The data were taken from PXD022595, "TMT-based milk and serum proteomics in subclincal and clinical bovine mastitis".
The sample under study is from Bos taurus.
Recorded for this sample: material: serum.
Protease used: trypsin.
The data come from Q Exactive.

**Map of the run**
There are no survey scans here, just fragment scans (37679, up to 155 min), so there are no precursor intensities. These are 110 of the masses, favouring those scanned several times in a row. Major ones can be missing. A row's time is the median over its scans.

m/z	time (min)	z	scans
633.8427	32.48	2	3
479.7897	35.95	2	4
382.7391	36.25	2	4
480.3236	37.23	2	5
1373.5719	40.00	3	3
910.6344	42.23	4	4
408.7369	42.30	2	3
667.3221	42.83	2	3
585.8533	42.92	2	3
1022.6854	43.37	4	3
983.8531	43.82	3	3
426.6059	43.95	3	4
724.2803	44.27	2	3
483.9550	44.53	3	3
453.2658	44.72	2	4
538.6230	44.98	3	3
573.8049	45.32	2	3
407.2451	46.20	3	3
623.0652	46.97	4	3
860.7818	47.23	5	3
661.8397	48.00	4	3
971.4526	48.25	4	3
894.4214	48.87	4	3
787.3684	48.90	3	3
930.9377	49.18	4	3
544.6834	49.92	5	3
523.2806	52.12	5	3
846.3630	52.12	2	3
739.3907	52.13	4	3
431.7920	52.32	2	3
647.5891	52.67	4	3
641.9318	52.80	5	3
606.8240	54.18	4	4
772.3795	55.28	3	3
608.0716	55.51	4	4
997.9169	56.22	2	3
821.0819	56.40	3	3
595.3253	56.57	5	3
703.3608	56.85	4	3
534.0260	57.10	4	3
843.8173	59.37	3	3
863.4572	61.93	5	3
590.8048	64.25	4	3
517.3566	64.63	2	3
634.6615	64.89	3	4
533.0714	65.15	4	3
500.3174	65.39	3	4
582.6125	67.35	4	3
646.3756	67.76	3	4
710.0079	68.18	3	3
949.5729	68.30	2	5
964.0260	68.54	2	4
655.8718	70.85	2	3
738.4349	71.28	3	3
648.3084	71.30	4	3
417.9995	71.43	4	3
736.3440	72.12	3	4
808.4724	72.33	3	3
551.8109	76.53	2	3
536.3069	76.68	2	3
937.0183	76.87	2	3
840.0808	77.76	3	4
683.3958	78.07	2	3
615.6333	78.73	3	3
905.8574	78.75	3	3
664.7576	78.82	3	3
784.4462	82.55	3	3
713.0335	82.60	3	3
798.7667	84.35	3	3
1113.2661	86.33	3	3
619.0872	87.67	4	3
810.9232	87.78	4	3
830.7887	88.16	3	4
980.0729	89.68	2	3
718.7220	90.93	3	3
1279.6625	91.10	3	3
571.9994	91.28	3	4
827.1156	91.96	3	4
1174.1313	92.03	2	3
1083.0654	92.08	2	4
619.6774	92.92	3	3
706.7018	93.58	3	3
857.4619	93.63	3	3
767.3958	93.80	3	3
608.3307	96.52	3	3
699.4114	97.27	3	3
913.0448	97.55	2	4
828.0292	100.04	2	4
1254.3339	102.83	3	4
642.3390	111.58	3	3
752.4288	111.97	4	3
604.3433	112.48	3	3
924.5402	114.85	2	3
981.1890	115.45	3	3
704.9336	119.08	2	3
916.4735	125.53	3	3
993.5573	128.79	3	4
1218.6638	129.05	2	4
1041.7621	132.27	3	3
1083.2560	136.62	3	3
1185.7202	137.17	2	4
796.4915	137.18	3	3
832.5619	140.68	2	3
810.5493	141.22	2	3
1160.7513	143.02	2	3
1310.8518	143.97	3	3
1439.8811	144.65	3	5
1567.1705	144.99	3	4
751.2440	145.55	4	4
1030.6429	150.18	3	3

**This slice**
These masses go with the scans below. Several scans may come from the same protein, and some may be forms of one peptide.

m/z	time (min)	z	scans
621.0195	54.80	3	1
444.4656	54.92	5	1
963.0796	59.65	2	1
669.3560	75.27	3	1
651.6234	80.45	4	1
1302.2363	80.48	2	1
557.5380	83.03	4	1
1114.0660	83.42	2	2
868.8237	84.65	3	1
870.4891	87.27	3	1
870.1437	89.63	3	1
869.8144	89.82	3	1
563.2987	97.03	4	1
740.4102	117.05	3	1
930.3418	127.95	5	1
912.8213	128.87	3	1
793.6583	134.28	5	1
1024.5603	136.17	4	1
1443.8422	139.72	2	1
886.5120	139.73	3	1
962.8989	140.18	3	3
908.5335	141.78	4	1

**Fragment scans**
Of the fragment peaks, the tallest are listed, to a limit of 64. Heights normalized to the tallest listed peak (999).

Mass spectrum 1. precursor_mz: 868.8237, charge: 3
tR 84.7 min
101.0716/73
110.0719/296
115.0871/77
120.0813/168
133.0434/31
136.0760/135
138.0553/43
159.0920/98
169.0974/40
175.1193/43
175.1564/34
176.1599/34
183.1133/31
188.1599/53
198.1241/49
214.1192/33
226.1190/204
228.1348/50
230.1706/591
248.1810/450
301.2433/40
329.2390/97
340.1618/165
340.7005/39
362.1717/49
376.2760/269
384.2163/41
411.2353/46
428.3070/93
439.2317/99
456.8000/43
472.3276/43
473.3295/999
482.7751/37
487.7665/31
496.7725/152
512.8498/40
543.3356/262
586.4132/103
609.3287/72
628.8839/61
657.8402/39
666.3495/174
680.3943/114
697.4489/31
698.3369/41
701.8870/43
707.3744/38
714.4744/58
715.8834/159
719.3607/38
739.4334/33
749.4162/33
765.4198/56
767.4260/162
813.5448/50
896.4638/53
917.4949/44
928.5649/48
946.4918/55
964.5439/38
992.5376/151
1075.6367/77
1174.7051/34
Assignment: (tmt)-VVN(deam)HSPQPQNVVFDVQIPK(tmt) (high)
What each peak is: y1 = 376.2760, y2 = 473.3295, y3 = 586.4132, y4 = 714.4744, y5 = 813.5448, y6 = 928.5649, y7 = 1075.6367, y8 = 1174.7051, b1 = 329.2390, b2 = 428.3070, b3 = 543.3356, b4 = 680.3943, b4^2 = 340.7005, b5 = 767.4260, b5^2 = 384.2163, b7 = 992.5376, b7^2 = 496.7725, b9^2 = 609.3287, b10^2 = 666.3495, b11^2 = 715.8834, b12^2 = 765.4198, b14^2 = 896.4638, y4-NH3 = 697.4489, b5-H2O = 749.4162, b7-H2O^2 = 487.7665, b10-NH3^2 = 657.8402, b11-NH3^2 = 707.3744, a1 = 301.2433, a5 = 739.4334, a7 = 964.5439, int PQ-CO = 198.1241, int NV = 214.1192, int PQ = 226.1190, int VQ = 228.1348, int PQN = 340.1618, int VFD = 362.1717, int PQNV = 439.2317, Q immonium = 101.0716, H immonium = 110.0719, F immonium = 120.0813, cleaved tag = 230.1706

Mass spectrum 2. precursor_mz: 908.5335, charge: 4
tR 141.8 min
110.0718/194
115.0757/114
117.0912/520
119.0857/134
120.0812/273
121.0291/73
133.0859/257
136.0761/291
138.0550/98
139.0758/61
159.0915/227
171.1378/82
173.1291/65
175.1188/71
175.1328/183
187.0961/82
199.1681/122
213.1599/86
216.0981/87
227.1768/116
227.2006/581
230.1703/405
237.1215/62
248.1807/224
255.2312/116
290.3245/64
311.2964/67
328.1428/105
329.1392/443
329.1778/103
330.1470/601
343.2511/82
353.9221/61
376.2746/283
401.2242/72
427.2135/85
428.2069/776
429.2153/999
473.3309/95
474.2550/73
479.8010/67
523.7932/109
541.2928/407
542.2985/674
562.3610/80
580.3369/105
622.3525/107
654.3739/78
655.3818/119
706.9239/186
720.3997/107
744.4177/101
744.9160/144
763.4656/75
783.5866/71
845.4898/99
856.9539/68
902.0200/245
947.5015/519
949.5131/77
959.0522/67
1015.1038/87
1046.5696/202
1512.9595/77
Assignment: (tmt)-LFNDLDVLTNLILLNYIFFK(tmt)AQWK(tmt) at M+2 (medium) / (tmt)-LFNDLDVLTN(deam)LILLNYIFFK(tmt)AQWK(tmt) at M+1 (very low)
The 1 Da shift has two readings: isotope or deamidation.
What each peak is (best match): y1 = 376.2746, y7^2 = 706.9239, y8^2 = 763.4656, y10^2 = 902.0200, y12^2 = 1015.1038, b1 = 343.2511, b6 = 947.5015, b7 = 1046.5696, y4-NH3 = 744.4177, F immonium = 120.0812, Y immonium = 136.0761, W immonium = 159.0915, cleaved tag = 230.1703

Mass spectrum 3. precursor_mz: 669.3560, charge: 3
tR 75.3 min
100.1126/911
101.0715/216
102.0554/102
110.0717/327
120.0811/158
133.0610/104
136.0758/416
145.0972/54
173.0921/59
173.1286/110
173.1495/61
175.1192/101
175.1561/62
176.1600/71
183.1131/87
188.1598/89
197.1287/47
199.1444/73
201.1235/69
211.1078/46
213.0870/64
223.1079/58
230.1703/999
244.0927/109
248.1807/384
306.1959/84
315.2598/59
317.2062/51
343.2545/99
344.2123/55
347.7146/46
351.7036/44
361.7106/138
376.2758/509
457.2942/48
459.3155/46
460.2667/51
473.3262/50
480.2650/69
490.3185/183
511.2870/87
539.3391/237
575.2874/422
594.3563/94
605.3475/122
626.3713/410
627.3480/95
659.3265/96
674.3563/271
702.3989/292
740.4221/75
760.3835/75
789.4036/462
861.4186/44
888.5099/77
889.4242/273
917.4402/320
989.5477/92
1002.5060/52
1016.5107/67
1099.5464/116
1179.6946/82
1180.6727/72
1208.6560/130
Assignment: (tmt)-TEDVDQVTVYSYK(tmt) at M+1 (high)
What each peak is: y1 = 376.2758, y2 = 539.3391, y3 = 626.3713, y5 = 888.5099, y6 = 989.5477, b3 = 575.2874, b4 = 674.3563, b6 = 917.4402, b7 = 1016.5107, b8-H2O = 1099.5464, Q immonium = 101.0715, E immonium = 102.0554, Y immonium = 136.0758, cleaved tag = 230.1703

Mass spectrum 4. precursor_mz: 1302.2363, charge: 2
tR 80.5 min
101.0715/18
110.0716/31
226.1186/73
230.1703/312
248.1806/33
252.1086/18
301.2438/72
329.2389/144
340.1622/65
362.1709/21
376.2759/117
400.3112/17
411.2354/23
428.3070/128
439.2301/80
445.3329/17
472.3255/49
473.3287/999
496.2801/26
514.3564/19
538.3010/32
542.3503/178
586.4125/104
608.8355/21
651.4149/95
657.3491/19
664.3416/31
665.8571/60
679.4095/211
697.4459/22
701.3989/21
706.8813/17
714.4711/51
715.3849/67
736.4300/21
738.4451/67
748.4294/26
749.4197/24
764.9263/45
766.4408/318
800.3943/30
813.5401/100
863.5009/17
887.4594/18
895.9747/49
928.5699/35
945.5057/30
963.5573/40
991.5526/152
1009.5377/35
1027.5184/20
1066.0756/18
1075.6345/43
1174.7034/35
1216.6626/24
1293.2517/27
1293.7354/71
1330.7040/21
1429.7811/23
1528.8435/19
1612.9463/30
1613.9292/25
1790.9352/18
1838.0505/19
Relative to scan 1, this peptide measures about 0.99 Da lighter. Shared peaks include scan 1's y1, y2, y3, y4, y5, y6, y7 and y8. Moved by the same mass, divided by the ion's charge: that scan's b3 to 542.3503, b4 to 679.4095, b5 to 766.4408, b7 to 991.5526, b9^2 to 608.8355.
Assignment: (tmt)-VVNHSPQPQNVVFDVQIPK(tmt) (high)
What each peak is: y1 = 376.2759, y2 = 473.3287, y3 = 586.4125, y4 = 714.4711, y5 = 813.5401, y6 = 928.5699, y7 = 1075.6345, y8 = 1174.7034, y14 = 1838.0505, b1 = 329.2389, b2 = 428.3070, b3 = 542.3503, b4 = 679.4095, b5 = 766.4408, b6 = 863.5009, b7 = 991.5526, b9 = 1216.6626, b9^2 = 608.8355, b10 = 1330.7040, b10^2 = 665.8571, b11 = 1429.7811, b11^2 = 715.3849, b12 = 1528.8435, b12^2 = 764.9263, b14 = 1790.9352, b14^2 = 895.9747, b15^2 = 945.5057, b16^2 = 1009.5377, b17^2 = 1066.0756, y4-NH3 = 697.4459, b5-H2O = 748.4294, b5-NH3 = 749.4197, b10-NH3^2 = 657.3491, b11-NH3^2 = 706.8813, b14-NH3^2 = 887.4594, a1 = 301.2438, a2 = 400.3112, a3 = 514.3564, a4 = 651.4149, a5 = 738.4451, a7 = 963.5573, p-NH3^2 = 1293.7354, int PQ = 226.1186, int NH = 252.1086, int PQN = 340.1622, int VFD = 362.1709, int PQNV = 439.2301, int PQNVV = 538.3010, int PQPQNV = 664.3416, Q immonium = 101.0715, H immonium = 110.0716, cleaved tag = 230.1703

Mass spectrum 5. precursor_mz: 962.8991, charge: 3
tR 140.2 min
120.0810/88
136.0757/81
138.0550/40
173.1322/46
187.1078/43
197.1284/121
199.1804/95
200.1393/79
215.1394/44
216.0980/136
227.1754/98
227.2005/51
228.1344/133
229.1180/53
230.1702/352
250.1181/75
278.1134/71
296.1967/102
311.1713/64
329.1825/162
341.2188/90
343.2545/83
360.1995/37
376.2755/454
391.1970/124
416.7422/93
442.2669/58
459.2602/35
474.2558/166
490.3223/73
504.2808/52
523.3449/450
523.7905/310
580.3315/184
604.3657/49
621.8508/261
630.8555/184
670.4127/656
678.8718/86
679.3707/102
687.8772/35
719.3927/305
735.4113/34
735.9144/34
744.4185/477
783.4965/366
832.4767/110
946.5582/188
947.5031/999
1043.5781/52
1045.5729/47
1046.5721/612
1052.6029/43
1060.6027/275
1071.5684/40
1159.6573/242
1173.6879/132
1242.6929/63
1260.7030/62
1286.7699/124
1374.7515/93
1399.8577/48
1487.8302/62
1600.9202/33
Assignment: (tmt)-LFNDLDVLTNLILLNYIFFK(tmt) (high)
What each peak is: y1 = 376.2755, y2 = 523.3449, y3 = 670.4127, y4 = 783.4965, y5 = 946.5582, y6 = 1060.6027, y7 = 1173.6879, y8 = 1286.7699, y9 = 1399.8577, b1 = 343.2545, b2 = 490.3223, b3 = 604.3657, b4 = 719.3927, b5 = 832.4767, b6 = 947.5031, b7 = 1046.5721, b8 = 1159.6573, b9 = 1260.7030, b10 = 1374.7515, b11 = 1487.8302, b12 = 1600.9202, y6-NH3 = 1043.5781, b9-H2O = 1242.6929, int LT-H2O = 197.1284, int LI-CO = 199.1804, int NL-CO = 200.1393, int LT = 215.1394, int TN = 216.0980, int LI = 227.1754, int NL = 228.1344, int DL = 229.1180, int NY-CO = 250.1181, int NY = 278.1134, int LTN-H2O = 311.1713, int LTN = 329.1825, int NLI = 341.2188, int LNY = 391.1970, int LTNL = 442.2669, int LLNY = 504.2808, F immonium = 120.0810, Y immonium = 136.0757, cleaved tag = 230.1702

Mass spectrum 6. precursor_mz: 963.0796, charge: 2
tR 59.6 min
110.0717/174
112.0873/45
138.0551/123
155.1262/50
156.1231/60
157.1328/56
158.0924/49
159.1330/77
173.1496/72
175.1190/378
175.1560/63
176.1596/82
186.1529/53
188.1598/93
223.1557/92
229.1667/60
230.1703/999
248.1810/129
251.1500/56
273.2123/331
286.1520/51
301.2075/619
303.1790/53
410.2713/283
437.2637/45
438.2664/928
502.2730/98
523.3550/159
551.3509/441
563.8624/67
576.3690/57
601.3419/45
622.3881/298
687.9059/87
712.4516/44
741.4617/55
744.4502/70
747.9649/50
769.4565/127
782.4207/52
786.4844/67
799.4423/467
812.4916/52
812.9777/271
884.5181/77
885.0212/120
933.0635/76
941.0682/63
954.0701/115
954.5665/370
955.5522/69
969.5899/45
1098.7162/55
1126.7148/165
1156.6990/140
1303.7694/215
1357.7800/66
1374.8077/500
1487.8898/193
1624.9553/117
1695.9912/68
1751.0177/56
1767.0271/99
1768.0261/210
Assignment: (tmt)-AHIAFK(tmt)PTVAQQR (high)
What each peak is: y1 = 175.1190, y2 = 303.1790, y4 = 502.2730, y5 = 601.3419, y7 = 799.4423, y8 = 1156.6990, y9 = 1303.7694, y10 = 1374.8077, y10^2 = 687.9059, y11 = 1487.8898, y11^2 = 744.4502, y12 = 1624.9553, y12^2 = 812.9777, b1 = 301.2075, b2 = 438.2664, b3 = 551.3509, b4 = 622.3881, b5 = 769.4565, b6 = 1126.7148, b6^2 = 563.8624, b9^2 = 712.4516, b10^2 = 747.9649, y1-NH3 = 158.0924, y2-NH3 = 286.1520, y7-NH3 = 782.4207, y10-NH3 = 1357.7800, a1 = 273.2123, a2 = 410.2713, a3 = 523.3550, a5 = 741.4617, a6 = 1098.7162, p-H2O^2 = 954.0701, p-NH3^2 = 954.5665, int HI-CO = 223.1557, int HI = 251.1500, int AFK(tmt) = 576.3690, H immonium = 110.0717, R-NH3 immonium = 112.0873, cleaved tag = 230.1703

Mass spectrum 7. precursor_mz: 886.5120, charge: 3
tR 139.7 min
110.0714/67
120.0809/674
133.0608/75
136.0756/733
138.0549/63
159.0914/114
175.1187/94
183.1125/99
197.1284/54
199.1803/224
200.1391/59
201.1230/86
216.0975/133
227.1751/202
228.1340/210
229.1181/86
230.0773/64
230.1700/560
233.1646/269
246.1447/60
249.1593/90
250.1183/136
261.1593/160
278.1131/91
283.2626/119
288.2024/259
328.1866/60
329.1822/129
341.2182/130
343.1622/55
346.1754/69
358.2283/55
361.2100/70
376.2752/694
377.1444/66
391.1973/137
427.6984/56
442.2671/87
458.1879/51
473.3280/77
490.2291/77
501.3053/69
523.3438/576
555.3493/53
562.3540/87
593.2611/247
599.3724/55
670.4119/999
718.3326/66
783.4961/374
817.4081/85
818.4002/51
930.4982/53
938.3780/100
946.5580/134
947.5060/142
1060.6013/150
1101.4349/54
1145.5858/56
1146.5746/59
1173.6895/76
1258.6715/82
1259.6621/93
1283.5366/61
Compared with scan 5, this peptide measures about 229.16 Da lighter. Recurring here: that scan's y1, y2, y3, y4, y5, y6 and y7. Moved by the same mass: scan 5's b2 to 261.1593, b4 to 490.2291, b6 to 718.3326, b7 to 817.4081, b8 to 930.4982.
Assignment: LFNDLDVLTNLILLNYIFFK(tmt) (high)
What each peak is: y1 = 376.2752, y2 = 523.3438, y3 = 670.4119, y4 = 783.4961, y5 = 946.5580, y6 = 1060.6013, y7 = 1173.6895, b2 = 261.1593, b4 = 490.2291, b6 = 718.3326, b7 = 817.4081, b8 = 930.4982, b10 = 1145.5858, b11 = 1258.6715, a2 = 233.1646, int LI-CO = 199.1803, int NL-CO = 200.1391, int DL-CO = 201.1230, int TN = 216.0975, int LI = 227.1751, int NL = 228.1340, int DL = 229.1181, int ND = 230.0773, int NY-CO = 250.1183, int NY = 278.1131, int LDV = 328.1866, int LTN = 329.1822, int NLI = 341.2182, int NDL = 343.1622, int FND = 377.1444, int LNY = 391.1973, int LTNL = 442.2671, int NDLD = 458.1879, F immonium = 120.0809, Y immonium = 136.0756, cleaved tag = 230.1700

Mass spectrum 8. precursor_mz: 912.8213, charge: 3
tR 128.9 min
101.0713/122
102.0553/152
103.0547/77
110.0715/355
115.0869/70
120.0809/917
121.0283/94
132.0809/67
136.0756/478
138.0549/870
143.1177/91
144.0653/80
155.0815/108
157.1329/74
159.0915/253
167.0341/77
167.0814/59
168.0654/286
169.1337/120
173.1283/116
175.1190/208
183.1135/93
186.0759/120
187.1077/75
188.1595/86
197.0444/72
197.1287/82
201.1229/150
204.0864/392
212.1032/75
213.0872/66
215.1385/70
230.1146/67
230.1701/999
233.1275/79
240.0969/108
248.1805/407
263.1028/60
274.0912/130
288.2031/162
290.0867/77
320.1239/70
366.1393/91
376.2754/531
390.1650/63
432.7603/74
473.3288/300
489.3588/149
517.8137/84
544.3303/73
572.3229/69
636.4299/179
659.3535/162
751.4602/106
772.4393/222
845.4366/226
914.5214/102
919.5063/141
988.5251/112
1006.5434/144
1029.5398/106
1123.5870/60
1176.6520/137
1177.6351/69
Assignment: (tmt)-DNISLFSLGIGFDVDYDFLK(tmt) (high)
What each peak is: y1 = 376.2754, y2 = 489.3588, y3 = 636.4299, y4 = 751.4602, y5 = 914.5214, y6 = 1029.5398, b3 = 572.3229, b4 = 659.3535, b5 = 772.4393, b6 = 919.5063, b7 = 1006.5434, b9 = 1176.6520, b7-H2O = 988.5251, a3 = 544.3303, int GFD = 320.1239, F immonium = 120.0809, Y immonium = 136.0756, cleaved tag = 230.1701

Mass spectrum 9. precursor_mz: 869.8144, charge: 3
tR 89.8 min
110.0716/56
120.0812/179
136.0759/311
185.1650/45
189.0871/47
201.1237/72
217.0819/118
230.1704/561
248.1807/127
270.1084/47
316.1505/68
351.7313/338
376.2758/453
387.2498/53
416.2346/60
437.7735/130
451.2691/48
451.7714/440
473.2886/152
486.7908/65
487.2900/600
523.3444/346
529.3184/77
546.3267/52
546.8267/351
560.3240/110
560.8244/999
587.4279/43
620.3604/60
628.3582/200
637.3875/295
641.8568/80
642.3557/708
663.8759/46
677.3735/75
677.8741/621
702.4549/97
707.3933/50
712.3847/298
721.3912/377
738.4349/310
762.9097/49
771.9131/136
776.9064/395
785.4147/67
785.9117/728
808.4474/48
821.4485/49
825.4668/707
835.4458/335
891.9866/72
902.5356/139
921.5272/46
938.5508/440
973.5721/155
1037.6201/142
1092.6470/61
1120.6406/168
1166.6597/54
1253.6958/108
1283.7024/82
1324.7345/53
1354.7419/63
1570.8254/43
Assignment: (tmt)-K(tmt)DAEAFYASEVLSTNFK(tmt) (high)
What each peak is: y1 = 376.2758, y2 = 523.3444, y3 = 637.3875, y4 = 738.4349, y5 = 825.4668, y6 = 938.5508, y7 = 1037.6201, y8 = 1166.6597, y9 = 1253.6958, y10 = 1324.7345, b1 = 587.4279, b2 = 702.4549, b2^2 = 351.7313, b3^2 = 387.2498, b4 = 902.5356, b4^2 = 451.7714, b5 = 973.5721, b5^2 = 487.2900, b6 = 1120.6406, b6^2 = 560.8244, b7 = 1283.7024, b7^2 = 642.3557, b8 = 1354.7419, b8^2 = 677.8741, b9^2 = 721.3912, b10 = 1570.8254, b10^2 = 785.9117, b11^2 = 835.4458, b12^2 = 891.9866, y3-NH3 = 620.3604, y5-NH3 = 808.4474, y6-NH3 = 921.5272, b9-H2O^2 = 712.3847, b10-H2O^2 = 776.9064, a6 = 1092.6470, int ST = 189.0871, int LS = 201.1237, int SE = 217.0819, int SEV = 316.1505, F immonium = 120.0812, Y immonium = 136.0759, cleaved tag = 230.1704

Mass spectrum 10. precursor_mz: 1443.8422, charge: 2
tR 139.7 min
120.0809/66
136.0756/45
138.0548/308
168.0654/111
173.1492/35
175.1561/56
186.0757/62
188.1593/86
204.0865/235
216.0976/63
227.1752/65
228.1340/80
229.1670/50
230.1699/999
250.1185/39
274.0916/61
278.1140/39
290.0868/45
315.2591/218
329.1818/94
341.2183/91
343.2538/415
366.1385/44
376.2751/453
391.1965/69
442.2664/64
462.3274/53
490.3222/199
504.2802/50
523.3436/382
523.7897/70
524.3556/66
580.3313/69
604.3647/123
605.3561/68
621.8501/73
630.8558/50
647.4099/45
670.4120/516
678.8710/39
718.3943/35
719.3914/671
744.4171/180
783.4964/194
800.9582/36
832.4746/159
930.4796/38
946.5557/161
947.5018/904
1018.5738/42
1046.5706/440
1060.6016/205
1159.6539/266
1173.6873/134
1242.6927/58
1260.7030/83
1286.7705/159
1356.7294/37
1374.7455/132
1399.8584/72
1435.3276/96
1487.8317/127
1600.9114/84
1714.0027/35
The same neutral mass as scan 5, at another charge and at about the same time. Shared peaks include scan 5's y2, y3, y4, y5, y6, y7, y8 and y9.
Assignment: (tmt)-LFNDLDVLTNLILLNYIFFK(tmt) (high)
What each peak is: y1 = 376.2751, y2 = 523.3436, y3 = 670.4120, y4 = 783.4964, y5 = 946.5557, y6 = 1060.6016, y7 = 1173.6873, y8 = 1286.7705, y9 = 1399.8584, b1 = 343.2538, b2 = 490.3222, b3 = 604.3647, b4 = 719.3914, b5 = 832.4746, b6 = 947.5018, b7 = 1046.5706, b8 = 1159.6539, b9 = 1260.7030, b10 = 1374.7455, b11 = 1487.8317, b12 = 1600.9114, b13 = 1714.0027, b6-NH3 = 930.4796, b9-H2O = 1242.6927, b10-H2O = 1356.7294, a1 = 315.2591, a2 = 462.3274, a7 = 1018.5738, p-NH3^2 = 1435.3276, int TN = 216.0976, int LI = 227.1752, int NL = 228.1340, int NY-CO = 250.1185, int NY = 278.1140, int LTN = 329.1818, int NLI = 341.2183, int LNY = 391.1965, int LTNL = 442.2664, int LLNY = 504.2802, F immonium = 120.0809, Y immonium = 136.0756, cleaved tag = 230.1699

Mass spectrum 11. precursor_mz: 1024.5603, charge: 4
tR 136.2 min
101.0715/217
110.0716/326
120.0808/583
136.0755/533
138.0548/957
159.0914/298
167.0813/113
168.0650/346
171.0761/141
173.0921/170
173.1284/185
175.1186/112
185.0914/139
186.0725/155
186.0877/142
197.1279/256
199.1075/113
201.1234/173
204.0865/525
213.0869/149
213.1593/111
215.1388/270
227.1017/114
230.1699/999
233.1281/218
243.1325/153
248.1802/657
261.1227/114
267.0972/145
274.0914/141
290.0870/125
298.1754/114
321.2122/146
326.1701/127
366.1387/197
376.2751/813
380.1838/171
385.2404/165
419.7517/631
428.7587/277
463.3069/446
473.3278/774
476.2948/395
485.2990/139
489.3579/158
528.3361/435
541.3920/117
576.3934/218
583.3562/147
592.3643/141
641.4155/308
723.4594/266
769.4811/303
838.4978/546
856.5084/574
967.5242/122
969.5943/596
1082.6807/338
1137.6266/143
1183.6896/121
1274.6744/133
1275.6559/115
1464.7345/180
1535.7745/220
Assignment: (tmt)-LGQLQSIITATSANAELVLETLAEM(ox)DGLEDFLSK(tmt) (fairly high)
What each peak is: y1 = 376.2751, y2 = 463.3069, y3 = 576.3934, y4 = 723.4594, y5 = 838.4978, y5^2 = 419.7517, y6 = 967.5242, y8 = 1137.6266, b3 = 528.3361, b4 = 641.4155, b5 = 769.4811, b6 = 856.5084, b7 = 969.5943, b8 = 1082.6807, y11-CH4SO = 1464.7345, y12-CH4SO = 1535.7745, Q immonium = 101.0715, F immonium = 120.0808, cleaved tag = 230.1699

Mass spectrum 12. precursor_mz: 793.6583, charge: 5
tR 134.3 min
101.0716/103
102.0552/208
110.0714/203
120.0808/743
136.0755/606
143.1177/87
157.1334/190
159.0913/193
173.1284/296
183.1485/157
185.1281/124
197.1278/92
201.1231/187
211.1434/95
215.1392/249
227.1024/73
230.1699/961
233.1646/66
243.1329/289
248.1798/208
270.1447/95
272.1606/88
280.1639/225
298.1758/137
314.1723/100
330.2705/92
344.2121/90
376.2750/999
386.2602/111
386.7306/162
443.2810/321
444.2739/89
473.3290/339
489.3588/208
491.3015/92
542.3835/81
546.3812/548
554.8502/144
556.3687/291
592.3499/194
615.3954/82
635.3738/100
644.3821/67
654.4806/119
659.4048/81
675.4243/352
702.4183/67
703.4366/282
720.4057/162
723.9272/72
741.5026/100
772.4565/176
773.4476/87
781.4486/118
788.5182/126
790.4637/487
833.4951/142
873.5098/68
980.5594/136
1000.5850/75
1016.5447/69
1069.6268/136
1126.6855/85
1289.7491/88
Assignment: (tmt)-NVIFSPLSISIALAFLSLGAHDHTVTEILEGLK(tmt) (fairly high)
What each peak is: y1 = 376.2750, y2 = 489.3588, y3 = 546.3812, y4 = 675.4243, b1 = 344.2121, b2 = 443.2810, b3 = 556.3687, b4 = 703.4366, b5 = 790.4637, y17-NH3^2 = 1016.5447, b5-H2O = 772.4565, b5-NH3 = 773.4476, b8-H2O = 1069.6268, int IA-CO = 157.1334, int LS-CO = 173.1284, int PL-CO = 183.1485, int IA = 185.1281, int LS = 201.1231, int PL = 211.1434, int EI-CO = 215.1392, int EI = 243.1329, int SIA = 272.1606, int SPL-H2O = 280.1639, int SPL = 298.1758, E immonium = 102.0552, H immonium = 110.0714, F immonium = 120.0808, cleaved tag = 230.1699

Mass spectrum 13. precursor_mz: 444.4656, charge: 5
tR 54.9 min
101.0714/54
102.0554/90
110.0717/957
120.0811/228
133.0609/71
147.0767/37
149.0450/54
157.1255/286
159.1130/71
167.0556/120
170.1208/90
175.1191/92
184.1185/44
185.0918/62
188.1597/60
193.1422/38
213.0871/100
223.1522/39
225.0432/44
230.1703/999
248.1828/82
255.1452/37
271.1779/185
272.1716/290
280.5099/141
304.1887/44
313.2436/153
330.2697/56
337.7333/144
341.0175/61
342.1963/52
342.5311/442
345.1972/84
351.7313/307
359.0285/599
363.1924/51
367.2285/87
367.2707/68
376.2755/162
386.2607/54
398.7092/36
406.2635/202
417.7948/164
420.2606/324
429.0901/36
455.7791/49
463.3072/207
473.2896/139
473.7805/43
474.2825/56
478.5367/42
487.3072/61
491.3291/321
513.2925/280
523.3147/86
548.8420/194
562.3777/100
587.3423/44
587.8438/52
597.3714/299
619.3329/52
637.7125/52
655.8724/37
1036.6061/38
Assignment: (tmt)-DK(tmt)HADPDFTK(tmt)K(tmt) (high)
What each peak is: y1 = 376.2755, y2^2 = 367.2707, y3^2 = 417.7948, y4^2 = 491.3291, y5^2 = 548.8420, y6^2 = 597.3714, b1 = 345.1972, b2^2 = 351.7313, b3^2 = 420.2606, b3^3 = 280.5099, b4^2 = 455.7791, b4^3 = 304.1887, b5^2 = 513.2925, b5^3 = 342.5311, b7^2 = 619.3329, int DP-CO = 185.0918, int DP = 213.0871, H immonium = 110.0717, F immonium = 120.0811, cleaved tag = 230.1703

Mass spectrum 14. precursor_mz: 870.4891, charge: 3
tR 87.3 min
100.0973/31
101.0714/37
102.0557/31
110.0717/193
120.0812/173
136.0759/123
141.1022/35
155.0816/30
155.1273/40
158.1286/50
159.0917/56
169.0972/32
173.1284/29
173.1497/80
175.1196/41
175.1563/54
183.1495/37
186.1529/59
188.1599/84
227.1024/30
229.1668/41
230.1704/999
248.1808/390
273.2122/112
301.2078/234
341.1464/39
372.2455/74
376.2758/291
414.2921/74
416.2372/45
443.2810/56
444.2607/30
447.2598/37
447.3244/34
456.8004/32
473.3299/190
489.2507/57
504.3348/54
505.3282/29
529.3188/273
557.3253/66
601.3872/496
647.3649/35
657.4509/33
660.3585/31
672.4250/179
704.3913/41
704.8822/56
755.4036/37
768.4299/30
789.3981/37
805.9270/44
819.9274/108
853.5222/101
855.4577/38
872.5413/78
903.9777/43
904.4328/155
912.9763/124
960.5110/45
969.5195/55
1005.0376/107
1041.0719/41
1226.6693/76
Assignment: (tmt)-ALDMEDFK(tmt)TEVSIAPGAK(tmt) (high)
What each peak is: y1 = 376.2758, y3 = 504.3348, y4 = 601.3872, y5 = 672.4250, y7 = 872.5413, y12^2 = 853.5222, y15^2 = 1041.0719, b1 = 301.2078, b2 = 414.2921, b3 = 529.3188, b4 = 660.3585, b5 = 789.3981, b6 = 904.4328, b8^2 = 704.8822, b9^2 = 755.4036, b10^2 = 819.9274, b12^2 = 912.9763, b13^2 = 969.5195, b14^2 = 1005.0376, b12-H2O^2 = 903.9777, b13-H2O^2 = 960.5110, a1 = 273.2122, int AP-CO = 141.1022, int PG = 155.0816, int AP = 169.0972, E immonium = 102.0557, F immonium = 120.0812, cleaved tag = 230.1704

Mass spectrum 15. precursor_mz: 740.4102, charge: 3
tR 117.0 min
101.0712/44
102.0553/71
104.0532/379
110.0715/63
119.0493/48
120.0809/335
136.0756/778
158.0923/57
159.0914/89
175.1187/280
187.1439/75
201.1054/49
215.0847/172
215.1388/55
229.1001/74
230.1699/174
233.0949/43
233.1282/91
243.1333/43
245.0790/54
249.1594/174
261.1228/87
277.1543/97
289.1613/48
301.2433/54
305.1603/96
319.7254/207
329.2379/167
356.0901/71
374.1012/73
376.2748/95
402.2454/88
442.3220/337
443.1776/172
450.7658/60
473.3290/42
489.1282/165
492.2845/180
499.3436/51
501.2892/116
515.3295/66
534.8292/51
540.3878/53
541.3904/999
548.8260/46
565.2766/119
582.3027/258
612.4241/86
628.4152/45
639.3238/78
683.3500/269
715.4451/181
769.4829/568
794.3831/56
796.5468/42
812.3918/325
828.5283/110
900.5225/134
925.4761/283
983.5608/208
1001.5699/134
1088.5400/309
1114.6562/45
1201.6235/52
Assignment: (tmt)-VIVPMM(ox)TLYLETPYFR at M+1 (fairly high)
What each peak is: y1 = 175.1187, y4 = 582.3027, y5 = 683.3500, y6 = 812.3918, y7 = 925.4761, y8 = 1088.5400, y9 = 1201.6235, b1 = 329.2379, b2 = 442.3220, b3 = 541.3904, b5 = 769.4829, y1-NH3 = 158.0923, y2-NH3 = 305.1603, y4-NH3 = 565.2766, y6-H2O = 794.3831, a1 = 301.2433, int TL-CO = 187.1439, int PM-CO = 201.1054, int TL = 215.1388, int PM = 229.1001, int PY-CO = 233.1282, int LE = 243.1333, int LY-CO = 249.1594, int PY = 261.1228, int LY = 277.1543, E immonium = 102.0553, M immonium = 104.0532, F immonium = 120.0809, Y immonium = 136.0756, cleaved tag = 230.1699

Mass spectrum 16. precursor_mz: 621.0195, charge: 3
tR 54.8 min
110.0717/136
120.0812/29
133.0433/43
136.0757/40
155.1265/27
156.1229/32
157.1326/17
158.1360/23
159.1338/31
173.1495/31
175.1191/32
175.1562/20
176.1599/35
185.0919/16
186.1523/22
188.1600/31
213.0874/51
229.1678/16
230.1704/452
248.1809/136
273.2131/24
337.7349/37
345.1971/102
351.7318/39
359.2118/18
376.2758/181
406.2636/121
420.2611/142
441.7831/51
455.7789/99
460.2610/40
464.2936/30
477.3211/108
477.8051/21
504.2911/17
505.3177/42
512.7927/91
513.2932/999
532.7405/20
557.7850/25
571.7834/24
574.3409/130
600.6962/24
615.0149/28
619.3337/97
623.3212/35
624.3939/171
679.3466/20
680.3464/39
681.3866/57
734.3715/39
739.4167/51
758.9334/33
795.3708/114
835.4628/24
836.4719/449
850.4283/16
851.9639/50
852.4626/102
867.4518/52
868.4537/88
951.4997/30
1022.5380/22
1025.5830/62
Compared with scan 13, the neutral mass is about 357.25 Da lighter. The peaks in common include scan 13's b1, b2^2, b3^2, b4^2, b5^2, b7^2 and y1.
Assignment: (tmt)-DK(tmt)HADPDFTK(tmt) (high)
What each peak is: y1 = 376.2758, y2 = 477.3211, y3 = 624.3939, y4 = 739.4167, y5 = 836.4719, y6 = 951.4997, y7 = 1022.5380, y9^2 = 758.9334, b1 = 345.1971, b2^2 = 351.7318, b3^2 = 420.2611, b4^2 = 455.7789, b5 = 1025.5830, b5^2 = 513.2932, b7^2 = 619.3337, y8-NH3^2 = 571.7834, b5-H2O^2 = 504.2911, p-H2O^3 = 615.0149, int DP-CO = 185.0919, int DP = 213.0874, int K(tmt)HAD = 681.3866, H immonium = 110.0717, F immonium = 120.0812, cleaved tag = 230.1704

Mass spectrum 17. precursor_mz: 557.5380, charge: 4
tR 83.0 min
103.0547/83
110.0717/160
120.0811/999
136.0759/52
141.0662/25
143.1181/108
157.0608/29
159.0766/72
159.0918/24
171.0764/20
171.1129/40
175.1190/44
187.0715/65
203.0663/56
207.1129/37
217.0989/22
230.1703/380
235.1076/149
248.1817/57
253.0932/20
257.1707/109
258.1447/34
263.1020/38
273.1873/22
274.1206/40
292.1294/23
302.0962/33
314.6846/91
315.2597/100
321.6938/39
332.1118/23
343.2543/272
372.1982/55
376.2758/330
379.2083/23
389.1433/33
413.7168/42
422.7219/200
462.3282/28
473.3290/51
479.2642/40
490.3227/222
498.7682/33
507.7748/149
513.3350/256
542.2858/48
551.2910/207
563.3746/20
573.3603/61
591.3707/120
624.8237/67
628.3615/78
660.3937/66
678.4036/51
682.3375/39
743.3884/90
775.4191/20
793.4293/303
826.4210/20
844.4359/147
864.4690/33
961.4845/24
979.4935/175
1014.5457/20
Assignment: (tmt)-IFTSDADFSGITDDHK(tmt) (high)
What each peak is: y1 = 376.2758, y2 = 513.3350, y2^2 = 257.1707, y3 = 628.3615, y3^2 = 314.6846, y4 = 743.3884, y4^2 = 372.1982, y5 = 844.4359, y5^2 = 422.7219, y6^2 = 479.2642, y7 = 1014.5457, y7^2 = 507.7748, y8^2 = 551.2910, y9^2 = 624.8237, y10^2 = 682.3375, b1 = 343.2543, b2 = 490.3227, b3 = 591.3707, b4 = 678.4036, b5 = 793.4293, b6 = 864.4690, b7 = 979.4935, y5-H2O = 826.4210, y5-H2O^2 = 413.7168, y7-H2O^2 = 498.7682, y8-H2O^2 = 542.2858, b3-H2O = 573.3603, b4-H2O = 660.3937, b5-H2O = 775.4191, b7-H2O = 961.4845, a1 = 315.2597, a2 = 462.3282, a3 = 563.3746, int GI-CO = 143.1181, int DA-CO = 159.0766, int GI = 171.1129, int DA = 187.0715, int SD = 203.0663, int FS-CO = 207.1129, int FS-H2O = 217.0989, int FS = 235.1076, int DH = 253.0932, int SGI = 258.1447, int DF = 263.1020, int FSG-H2O = 274.1206, int FSG = 292.1294, int DAD = 302.0962, int TDD = 332.1118, H immonium = 110.0717, F immonium = 120.0811, cleaved tag = 230.1703

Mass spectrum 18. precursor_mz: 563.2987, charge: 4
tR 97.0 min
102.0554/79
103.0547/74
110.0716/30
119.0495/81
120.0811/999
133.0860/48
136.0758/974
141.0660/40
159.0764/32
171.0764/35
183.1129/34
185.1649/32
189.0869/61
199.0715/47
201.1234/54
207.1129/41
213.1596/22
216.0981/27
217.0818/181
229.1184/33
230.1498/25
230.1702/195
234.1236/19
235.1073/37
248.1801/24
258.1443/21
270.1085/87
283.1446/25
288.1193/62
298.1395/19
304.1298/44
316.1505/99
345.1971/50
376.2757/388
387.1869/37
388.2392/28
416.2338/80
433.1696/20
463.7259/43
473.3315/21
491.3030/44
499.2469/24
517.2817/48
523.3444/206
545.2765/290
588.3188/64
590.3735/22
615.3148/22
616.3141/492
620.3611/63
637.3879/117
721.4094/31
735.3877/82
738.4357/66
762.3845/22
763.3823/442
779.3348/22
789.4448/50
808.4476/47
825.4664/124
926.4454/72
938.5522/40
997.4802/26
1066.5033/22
Relative to scan 9, this peptide measures about 357.26 Da lighter. Recurring here: scan 9's y1, y2, y3, y4, y5 and y6. Moved by the same mass: scan 9's b2 to 345.1971 (b1 here), b4 to 545.2765 (b3 here), b5 to 616.3141 (b4 here), b6 to 763.3823 (b5 here), b7 to 926.4454 (b6 here).
Assignment: (tmt)-DAEAFYASEVLSTNFK(tmt) (high)
What each peak is: y1 = 376.2757, y2 = 523.3444, y3 = 637.3879, y4 = 738.4357, y5 = 825.4664, y6 = 938.5522, b1 = 345.1971, b2 = 416.2338, b3 = 545.2765, b4 = 616.3141, b5 = 763.3823, b6 = 926.4454, b7 = 997.4802, y3-NH3 = 620.3611, y4-NH3 = 721.4094, y5-NH3 = 808.4476, b8-H2O = 1066.5033, a2 = 388.2392, a3 = 517.2817, a4 = 588.3188, a5 = 735.3877, int AS-H2O = 141.0660, int AS = 159.0764, int ST-H2O = 171.0764, int LS-H2O = 183.1129, int VL-CO = 185.1649, int ST = 189.0869, int SE-H2O = 199.0715, int LS = 201.1234, int YA-CO = 207.1129, int VL = 213.1596, int TN = 216.0981, int SE = 217.0818, int EV = 229.1184, int YA = 235.1073, int ASE-H2O = 270.1085, int ASE = 288.1193, int SEV-H2O = 298.1395, int SEV = 316.1505, int ASEV = 387.1869, E immonium = 102.0554, F immonium = 120.0811, Y immonium = 136.0758, cleaved tag = 230.1702

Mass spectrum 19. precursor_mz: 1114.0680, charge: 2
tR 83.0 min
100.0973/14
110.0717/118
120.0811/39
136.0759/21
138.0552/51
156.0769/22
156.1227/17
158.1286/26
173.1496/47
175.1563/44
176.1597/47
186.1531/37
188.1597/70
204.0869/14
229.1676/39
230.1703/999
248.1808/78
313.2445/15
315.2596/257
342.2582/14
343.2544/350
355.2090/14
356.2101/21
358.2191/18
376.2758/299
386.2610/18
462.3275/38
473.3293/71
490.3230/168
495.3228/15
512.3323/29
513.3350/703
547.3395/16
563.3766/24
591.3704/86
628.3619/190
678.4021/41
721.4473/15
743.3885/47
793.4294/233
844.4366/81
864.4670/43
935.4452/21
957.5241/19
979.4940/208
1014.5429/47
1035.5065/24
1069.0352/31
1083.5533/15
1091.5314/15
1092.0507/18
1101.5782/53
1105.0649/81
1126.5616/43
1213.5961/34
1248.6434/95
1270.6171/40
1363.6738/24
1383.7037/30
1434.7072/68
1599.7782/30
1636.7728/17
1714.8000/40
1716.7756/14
The same neutral mass as scan 17, in a different charge state and at about the same time. Recurring here: scan 17's b6, b7, y1, y2, y3, y4, y5 and y7.
Assignment: (tmt)-IFTSDADFSGITDDHK(tmt) (high)
What each peak is: y1 = 376.2758, y2 = 513.3350, y3 = 628.3619, y4 = 743.3885, y5 = 844.4366, y6 = 957.5241, y7 = 1014.5429, y8 = 1101.5782, y9 = 1248.6434, y10 = 1363.6738, y11 = 1434.7072, y13 = 1636.7728, b1 = 343.2544, b2 = 490.3230, b3 = 591.3704, b4 = 678.4021, b5 = 793.4294, b6 = 864.4670, b7 = 979.4940, b8 = 1126.5616, b9 = 1213.5961, b10 = 1270.6171, b11 = 1383.7037, b13 = 1599.7782, b14 = 1714.8000, y2-H2O = 495.3228, a1 = 315.2596, a2 = 462.3275, a3 = 563.3766, p-H2O^2 = 1105.0649, H immonium = 110.0717, F immonium = 120.0811, cleaved tag = 230.1703

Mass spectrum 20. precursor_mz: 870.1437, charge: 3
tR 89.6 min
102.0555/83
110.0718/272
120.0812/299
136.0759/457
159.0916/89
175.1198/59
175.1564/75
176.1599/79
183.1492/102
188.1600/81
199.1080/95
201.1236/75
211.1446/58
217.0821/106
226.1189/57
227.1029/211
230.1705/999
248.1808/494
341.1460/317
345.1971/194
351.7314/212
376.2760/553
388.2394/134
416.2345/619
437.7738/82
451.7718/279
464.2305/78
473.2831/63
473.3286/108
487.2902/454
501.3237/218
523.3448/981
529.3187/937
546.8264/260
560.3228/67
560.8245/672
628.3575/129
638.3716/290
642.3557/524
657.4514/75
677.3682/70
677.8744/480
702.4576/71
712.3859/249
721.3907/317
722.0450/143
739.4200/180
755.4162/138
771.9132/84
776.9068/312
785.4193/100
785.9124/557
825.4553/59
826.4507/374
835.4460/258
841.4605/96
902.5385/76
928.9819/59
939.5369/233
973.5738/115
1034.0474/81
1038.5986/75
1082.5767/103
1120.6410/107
Relative to scan 9, the neutral mass is about 0.99 Da heavier. Shared peaks include that scan's b6^2, b7^2, b8^2, b9^2, b10^2, b11^2, y1 and y2. Moved by the same mass: that scan's y3 to 638.3716, y4 to 739.4200, y5 to 826.4507, y6 to 939.5369, y7 to 1038.5986.
Assignment: (tmt)-K(tmt)DAEAFYASEVLSTN(deam)FK(tmt) (high)
What each peak is: y1 = 376.2760, y2 = 523.3448, y3 = 638.3716, y4 = 739.4200, y5 = 826.4507, y6 = 939.5369, y7 = 1038.5986, b2 = 702.4576, b2^2 = 351.7314, b4 = 902.5385, b4^2 = 451.7718, b5 = 973.5738, b5^2 = 487.2902, b6 = 1120.6410, b6^2 = 560.8245, b7^2 = 642.3557, b8^2 = 677.8744, b9^2 = 721.3907, b10^2 = 785.9124, b11^2 = 835.4460, b9-H2O^2 = 712.3859, b10-H2O^2 = 776.9068, int LS = 201.1236, int SE = 217.0821, E immonium = 102.0555, F immonium = 120.0812, Y immonium = 136.0759, cleaved tag = 230.1705

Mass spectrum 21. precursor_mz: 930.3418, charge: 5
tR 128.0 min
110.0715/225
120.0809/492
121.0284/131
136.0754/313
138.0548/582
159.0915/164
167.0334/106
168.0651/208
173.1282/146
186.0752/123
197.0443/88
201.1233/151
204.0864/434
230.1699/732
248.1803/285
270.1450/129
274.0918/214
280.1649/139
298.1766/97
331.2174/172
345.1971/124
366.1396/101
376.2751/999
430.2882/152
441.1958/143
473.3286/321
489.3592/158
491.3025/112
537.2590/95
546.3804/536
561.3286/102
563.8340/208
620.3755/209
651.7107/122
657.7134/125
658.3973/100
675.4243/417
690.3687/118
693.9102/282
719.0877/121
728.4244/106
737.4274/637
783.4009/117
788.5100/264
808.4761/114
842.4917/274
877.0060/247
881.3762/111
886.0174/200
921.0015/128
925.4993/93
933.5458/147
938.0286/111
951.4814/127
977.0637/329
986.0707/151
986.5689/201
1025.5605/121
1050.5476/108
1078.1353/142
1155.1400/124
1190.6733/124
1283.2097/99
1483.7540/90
Relative to scan 12, the neutral mass is about 683.42 Da heavier. The peaks in common include that scan's y1, y2, y3 and y4.
Assignment: (tmt)-DPNK(tmt)NVIFSPLSISIALAFLSLGAHDHTVTEILEGLK(tmt) (fairly high)
What each peak is: y1 = 376.2751, y2 = 489.3592, y3 = 546.3804, y4 = 675.4243, y5 = 788.5100, y19^2 = 1155.1400, b1 = 345.1971, b6^2 = 563.8340, b7^2 = 620.3755, b8^2 = 693.9102, b9^2 = 737.4274, b11^2 = 842.4917, b12^2 = 886.0174, b14^2 = 986.0707, b16^2 = 1078.1353, y4-NH3 = 658.3973, b9-H2O^2 = 728.4244, b12-H2O^2 = 877.0060, b13-H2O^2 = 933.5458, b14-H2O^2 = 977.0637, int LS-CO = 173.1282, int LS = 201.1233, int SPL-H2O = 280.1649, int SPL = 298.1766, H immonium = 110.0715, F immonium = 120.0809, cleaved tag = 230.1699, b14^2 isotope = 986.5689
Probably mixed in: (tmt)-TVMENFVAFVDK(tmt), charge 2, m/z 929.51; its peaks: b2 = 430.2882, y2 = 491.3025, b3 = 561.3286, b4 = 690.3687, y5 = 808.4761, b6 = 951.4814, b7 = 1050.5476

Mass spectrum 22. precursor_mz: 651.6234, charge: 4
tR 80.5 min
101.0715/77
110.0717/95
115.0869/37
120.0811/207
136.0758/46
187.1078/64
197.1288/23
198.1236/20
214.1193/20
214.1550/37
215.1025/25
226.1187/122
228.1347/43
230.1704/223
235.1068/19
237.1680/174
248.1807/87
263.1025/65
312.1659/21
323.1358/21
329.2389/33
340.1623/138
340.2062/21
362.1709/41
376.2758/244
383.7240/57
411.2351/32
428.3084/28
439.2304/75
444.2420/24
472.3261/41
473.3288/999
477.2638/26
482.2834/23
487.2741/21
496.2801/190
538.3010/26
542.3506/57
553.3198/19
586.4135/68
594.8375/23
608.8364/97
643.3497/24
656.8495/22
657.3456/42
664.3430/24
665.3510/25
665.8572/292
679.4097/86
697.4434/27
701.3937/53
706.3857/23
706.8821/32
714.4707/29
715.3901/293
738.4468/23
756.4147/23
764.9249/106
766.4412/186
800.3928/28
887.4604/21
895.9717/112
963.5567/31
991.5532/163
The same neutral mass as scan 4, at another charge and at about the same time. The peaks in common include that scan's b10^2, b11^2, b12^2, b14^2, y1, y2, y3 and y4.
Assignment: (tmt)-VVNHSPQPQNVVFDVQIPK(tmt) (high)
What each peak is: y1 = 376.2758, y2 = 473.3288, y2^2 = 237.1680, y3 = 586.4135, y4 = 714.4707, b1 = 329.2389, b2 = 428.3084, b3 = 542.3506, b4 = 679.4097, b4^2 = 340.2062, b5 = 766.4412, b5^2 = 383.7240, b7 = 991.5532, b7^2 = 496.2801, b9^2 = 608.8364, b10^2 = 665.8572, b11^2 = 715.3901, b12^2 = 764.9249, b14^2 = 895.9717, y4-NH3 = 697.4434, b7-H2O^2 = 487.2741, b10-H2O^2 = 656.8495, b10-NH3^2 = 657.3456, b11-H2O^2 = 706.3857, b11-NH3^2 = 706.8821, b12-NH3^2 = 756.4147, b14-NH3^2 = 887.4604, a5 = 738.4468, a7 = 963.5567, int DV-CO = 187.1078, int PQ-CO = 198.1236, int VN = 214.1193, int DV = 215.1025, int PQ = 226.1187, int VQ = 228.1347, int FD-CO = 235.1068, int FD = 263.1025, int PQN = 340.1623, int VFD = 362.1709, int PQNV = 439.2304, int PQNVV = 538.3010, int PQPQNV = 664.3430, Q immonium = 101.0715, H immonium = 110.0717, F immonium = 120.0811, cleaved tag = 230.1704

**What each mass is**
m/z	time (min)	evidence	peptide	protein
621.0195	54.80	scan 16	(tmt)-DK(tmt)HADPDFTK(tmt)	ITIH2
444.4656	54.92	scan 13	(tmt)-DK(tmt)HADPDFTK(tmt)K(tmt)	ITIH2
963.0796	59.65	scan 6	(tmt)-AHIAFK(tmt)PTVAQQR	ITIH2
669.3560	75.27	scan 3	(tmt)-TEDVDQVTVYSYK(tmt) at M+1	ITIH2
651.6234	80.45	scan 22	(tmt)-VVNHSPQPQNVVFDVQIPK(tmt)	ITIH2
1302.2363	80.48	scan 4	(tmt)-VVNHSPQPQNVVFDVQIPK(tmt)	ITIH2
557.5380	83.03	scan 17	(tmt)-IFTSDADFSGITDDHK(tmt)	a variant or close relative of SERPINA3-7
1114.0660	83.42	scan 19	(tmt)-IFTSDADFSGITDDHK(tmt)	a variant or close relative of SERPINA3-7
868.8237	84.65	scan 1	(tmt)-VVN(deam)HSPQPQNVVFDVQIPK(tmt)	ITIH2
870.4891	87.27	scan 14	(tmt)-ALDMEDFK(tmt)TEVSIAPGAK(tmt)	ITIH2
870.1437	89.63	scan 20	(tmt)-K(tmt)DAEAFYASEVLSTN(deam)FK(tmt)	SERPINA3-7
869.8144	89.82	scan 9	(tmt)-K(tmt)DAEAFYASEVLSTNFK(tmt)	SERPINA3-7
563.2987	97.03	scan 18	(tmt)-DAEAFYASEVLSTNFK(tmt)	SERPINA3-7
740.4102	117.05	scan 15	(tmt)-VIVPMM(ox)TLYLETPYFR at M+1	SERPINA3-7
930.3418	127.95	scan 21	(tmt)-DPNK(tmt)NVIFSPLSISIALAFLSLGAHDHTVTEILEGLK(tmt)	SERPINA3-7
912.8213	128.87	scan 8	(tmt)-DNISLFSLGIGFDVDYDFLK(tmt)	ITIH2
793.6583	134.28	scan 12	(tmt)-NVIFSPLSISIALAFLSLGAHDHTVTEILEGLK(tmt)	SERPINA3-7
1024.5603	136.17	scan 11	(tmt)-LGQLQSIITATSANAELVLETLAEM(ox)DGLEDFLSK(tmt)	ITIH2
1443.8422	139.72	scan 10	(tmt)-LFNDLDVLTNLILLNYIFFK(tmt)	SERPINA3-7
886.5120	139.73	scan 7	LFNDLDVLTNLILLNYIFFK(tmt)	SERPINA3-7
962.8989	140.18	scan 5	(tmt)-LFNDLDVLTNLILLNYIFFK(tmt)	SERPINA3-7
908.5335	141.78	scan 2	(tmt)-LFNDLDVLTNLILLNYIFFK(tmt)AQWK(tmt) at M+2 (uncertain)	SERPINA3-7

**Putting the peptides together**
- Scans 1, 3, 4, 6, 8, 11, 13, 14, 16 and 22: 8 peptides of Inter-alpha-trypsin inhibitor heavy chain 2 (ITIH2, A0AAA9RW75). These scans cover residues 137-149, 167-185, 232-249, 320-332, 517-536 and 611-655 of its 1019 residues.
- Scans 2, 5, 7, 9, 10, 12, 15, 17, 18, 19, 20 and 21: 8 peptides of Serpin A3-7 (SERPINA3-7, A2I7N3) or of its close relatives.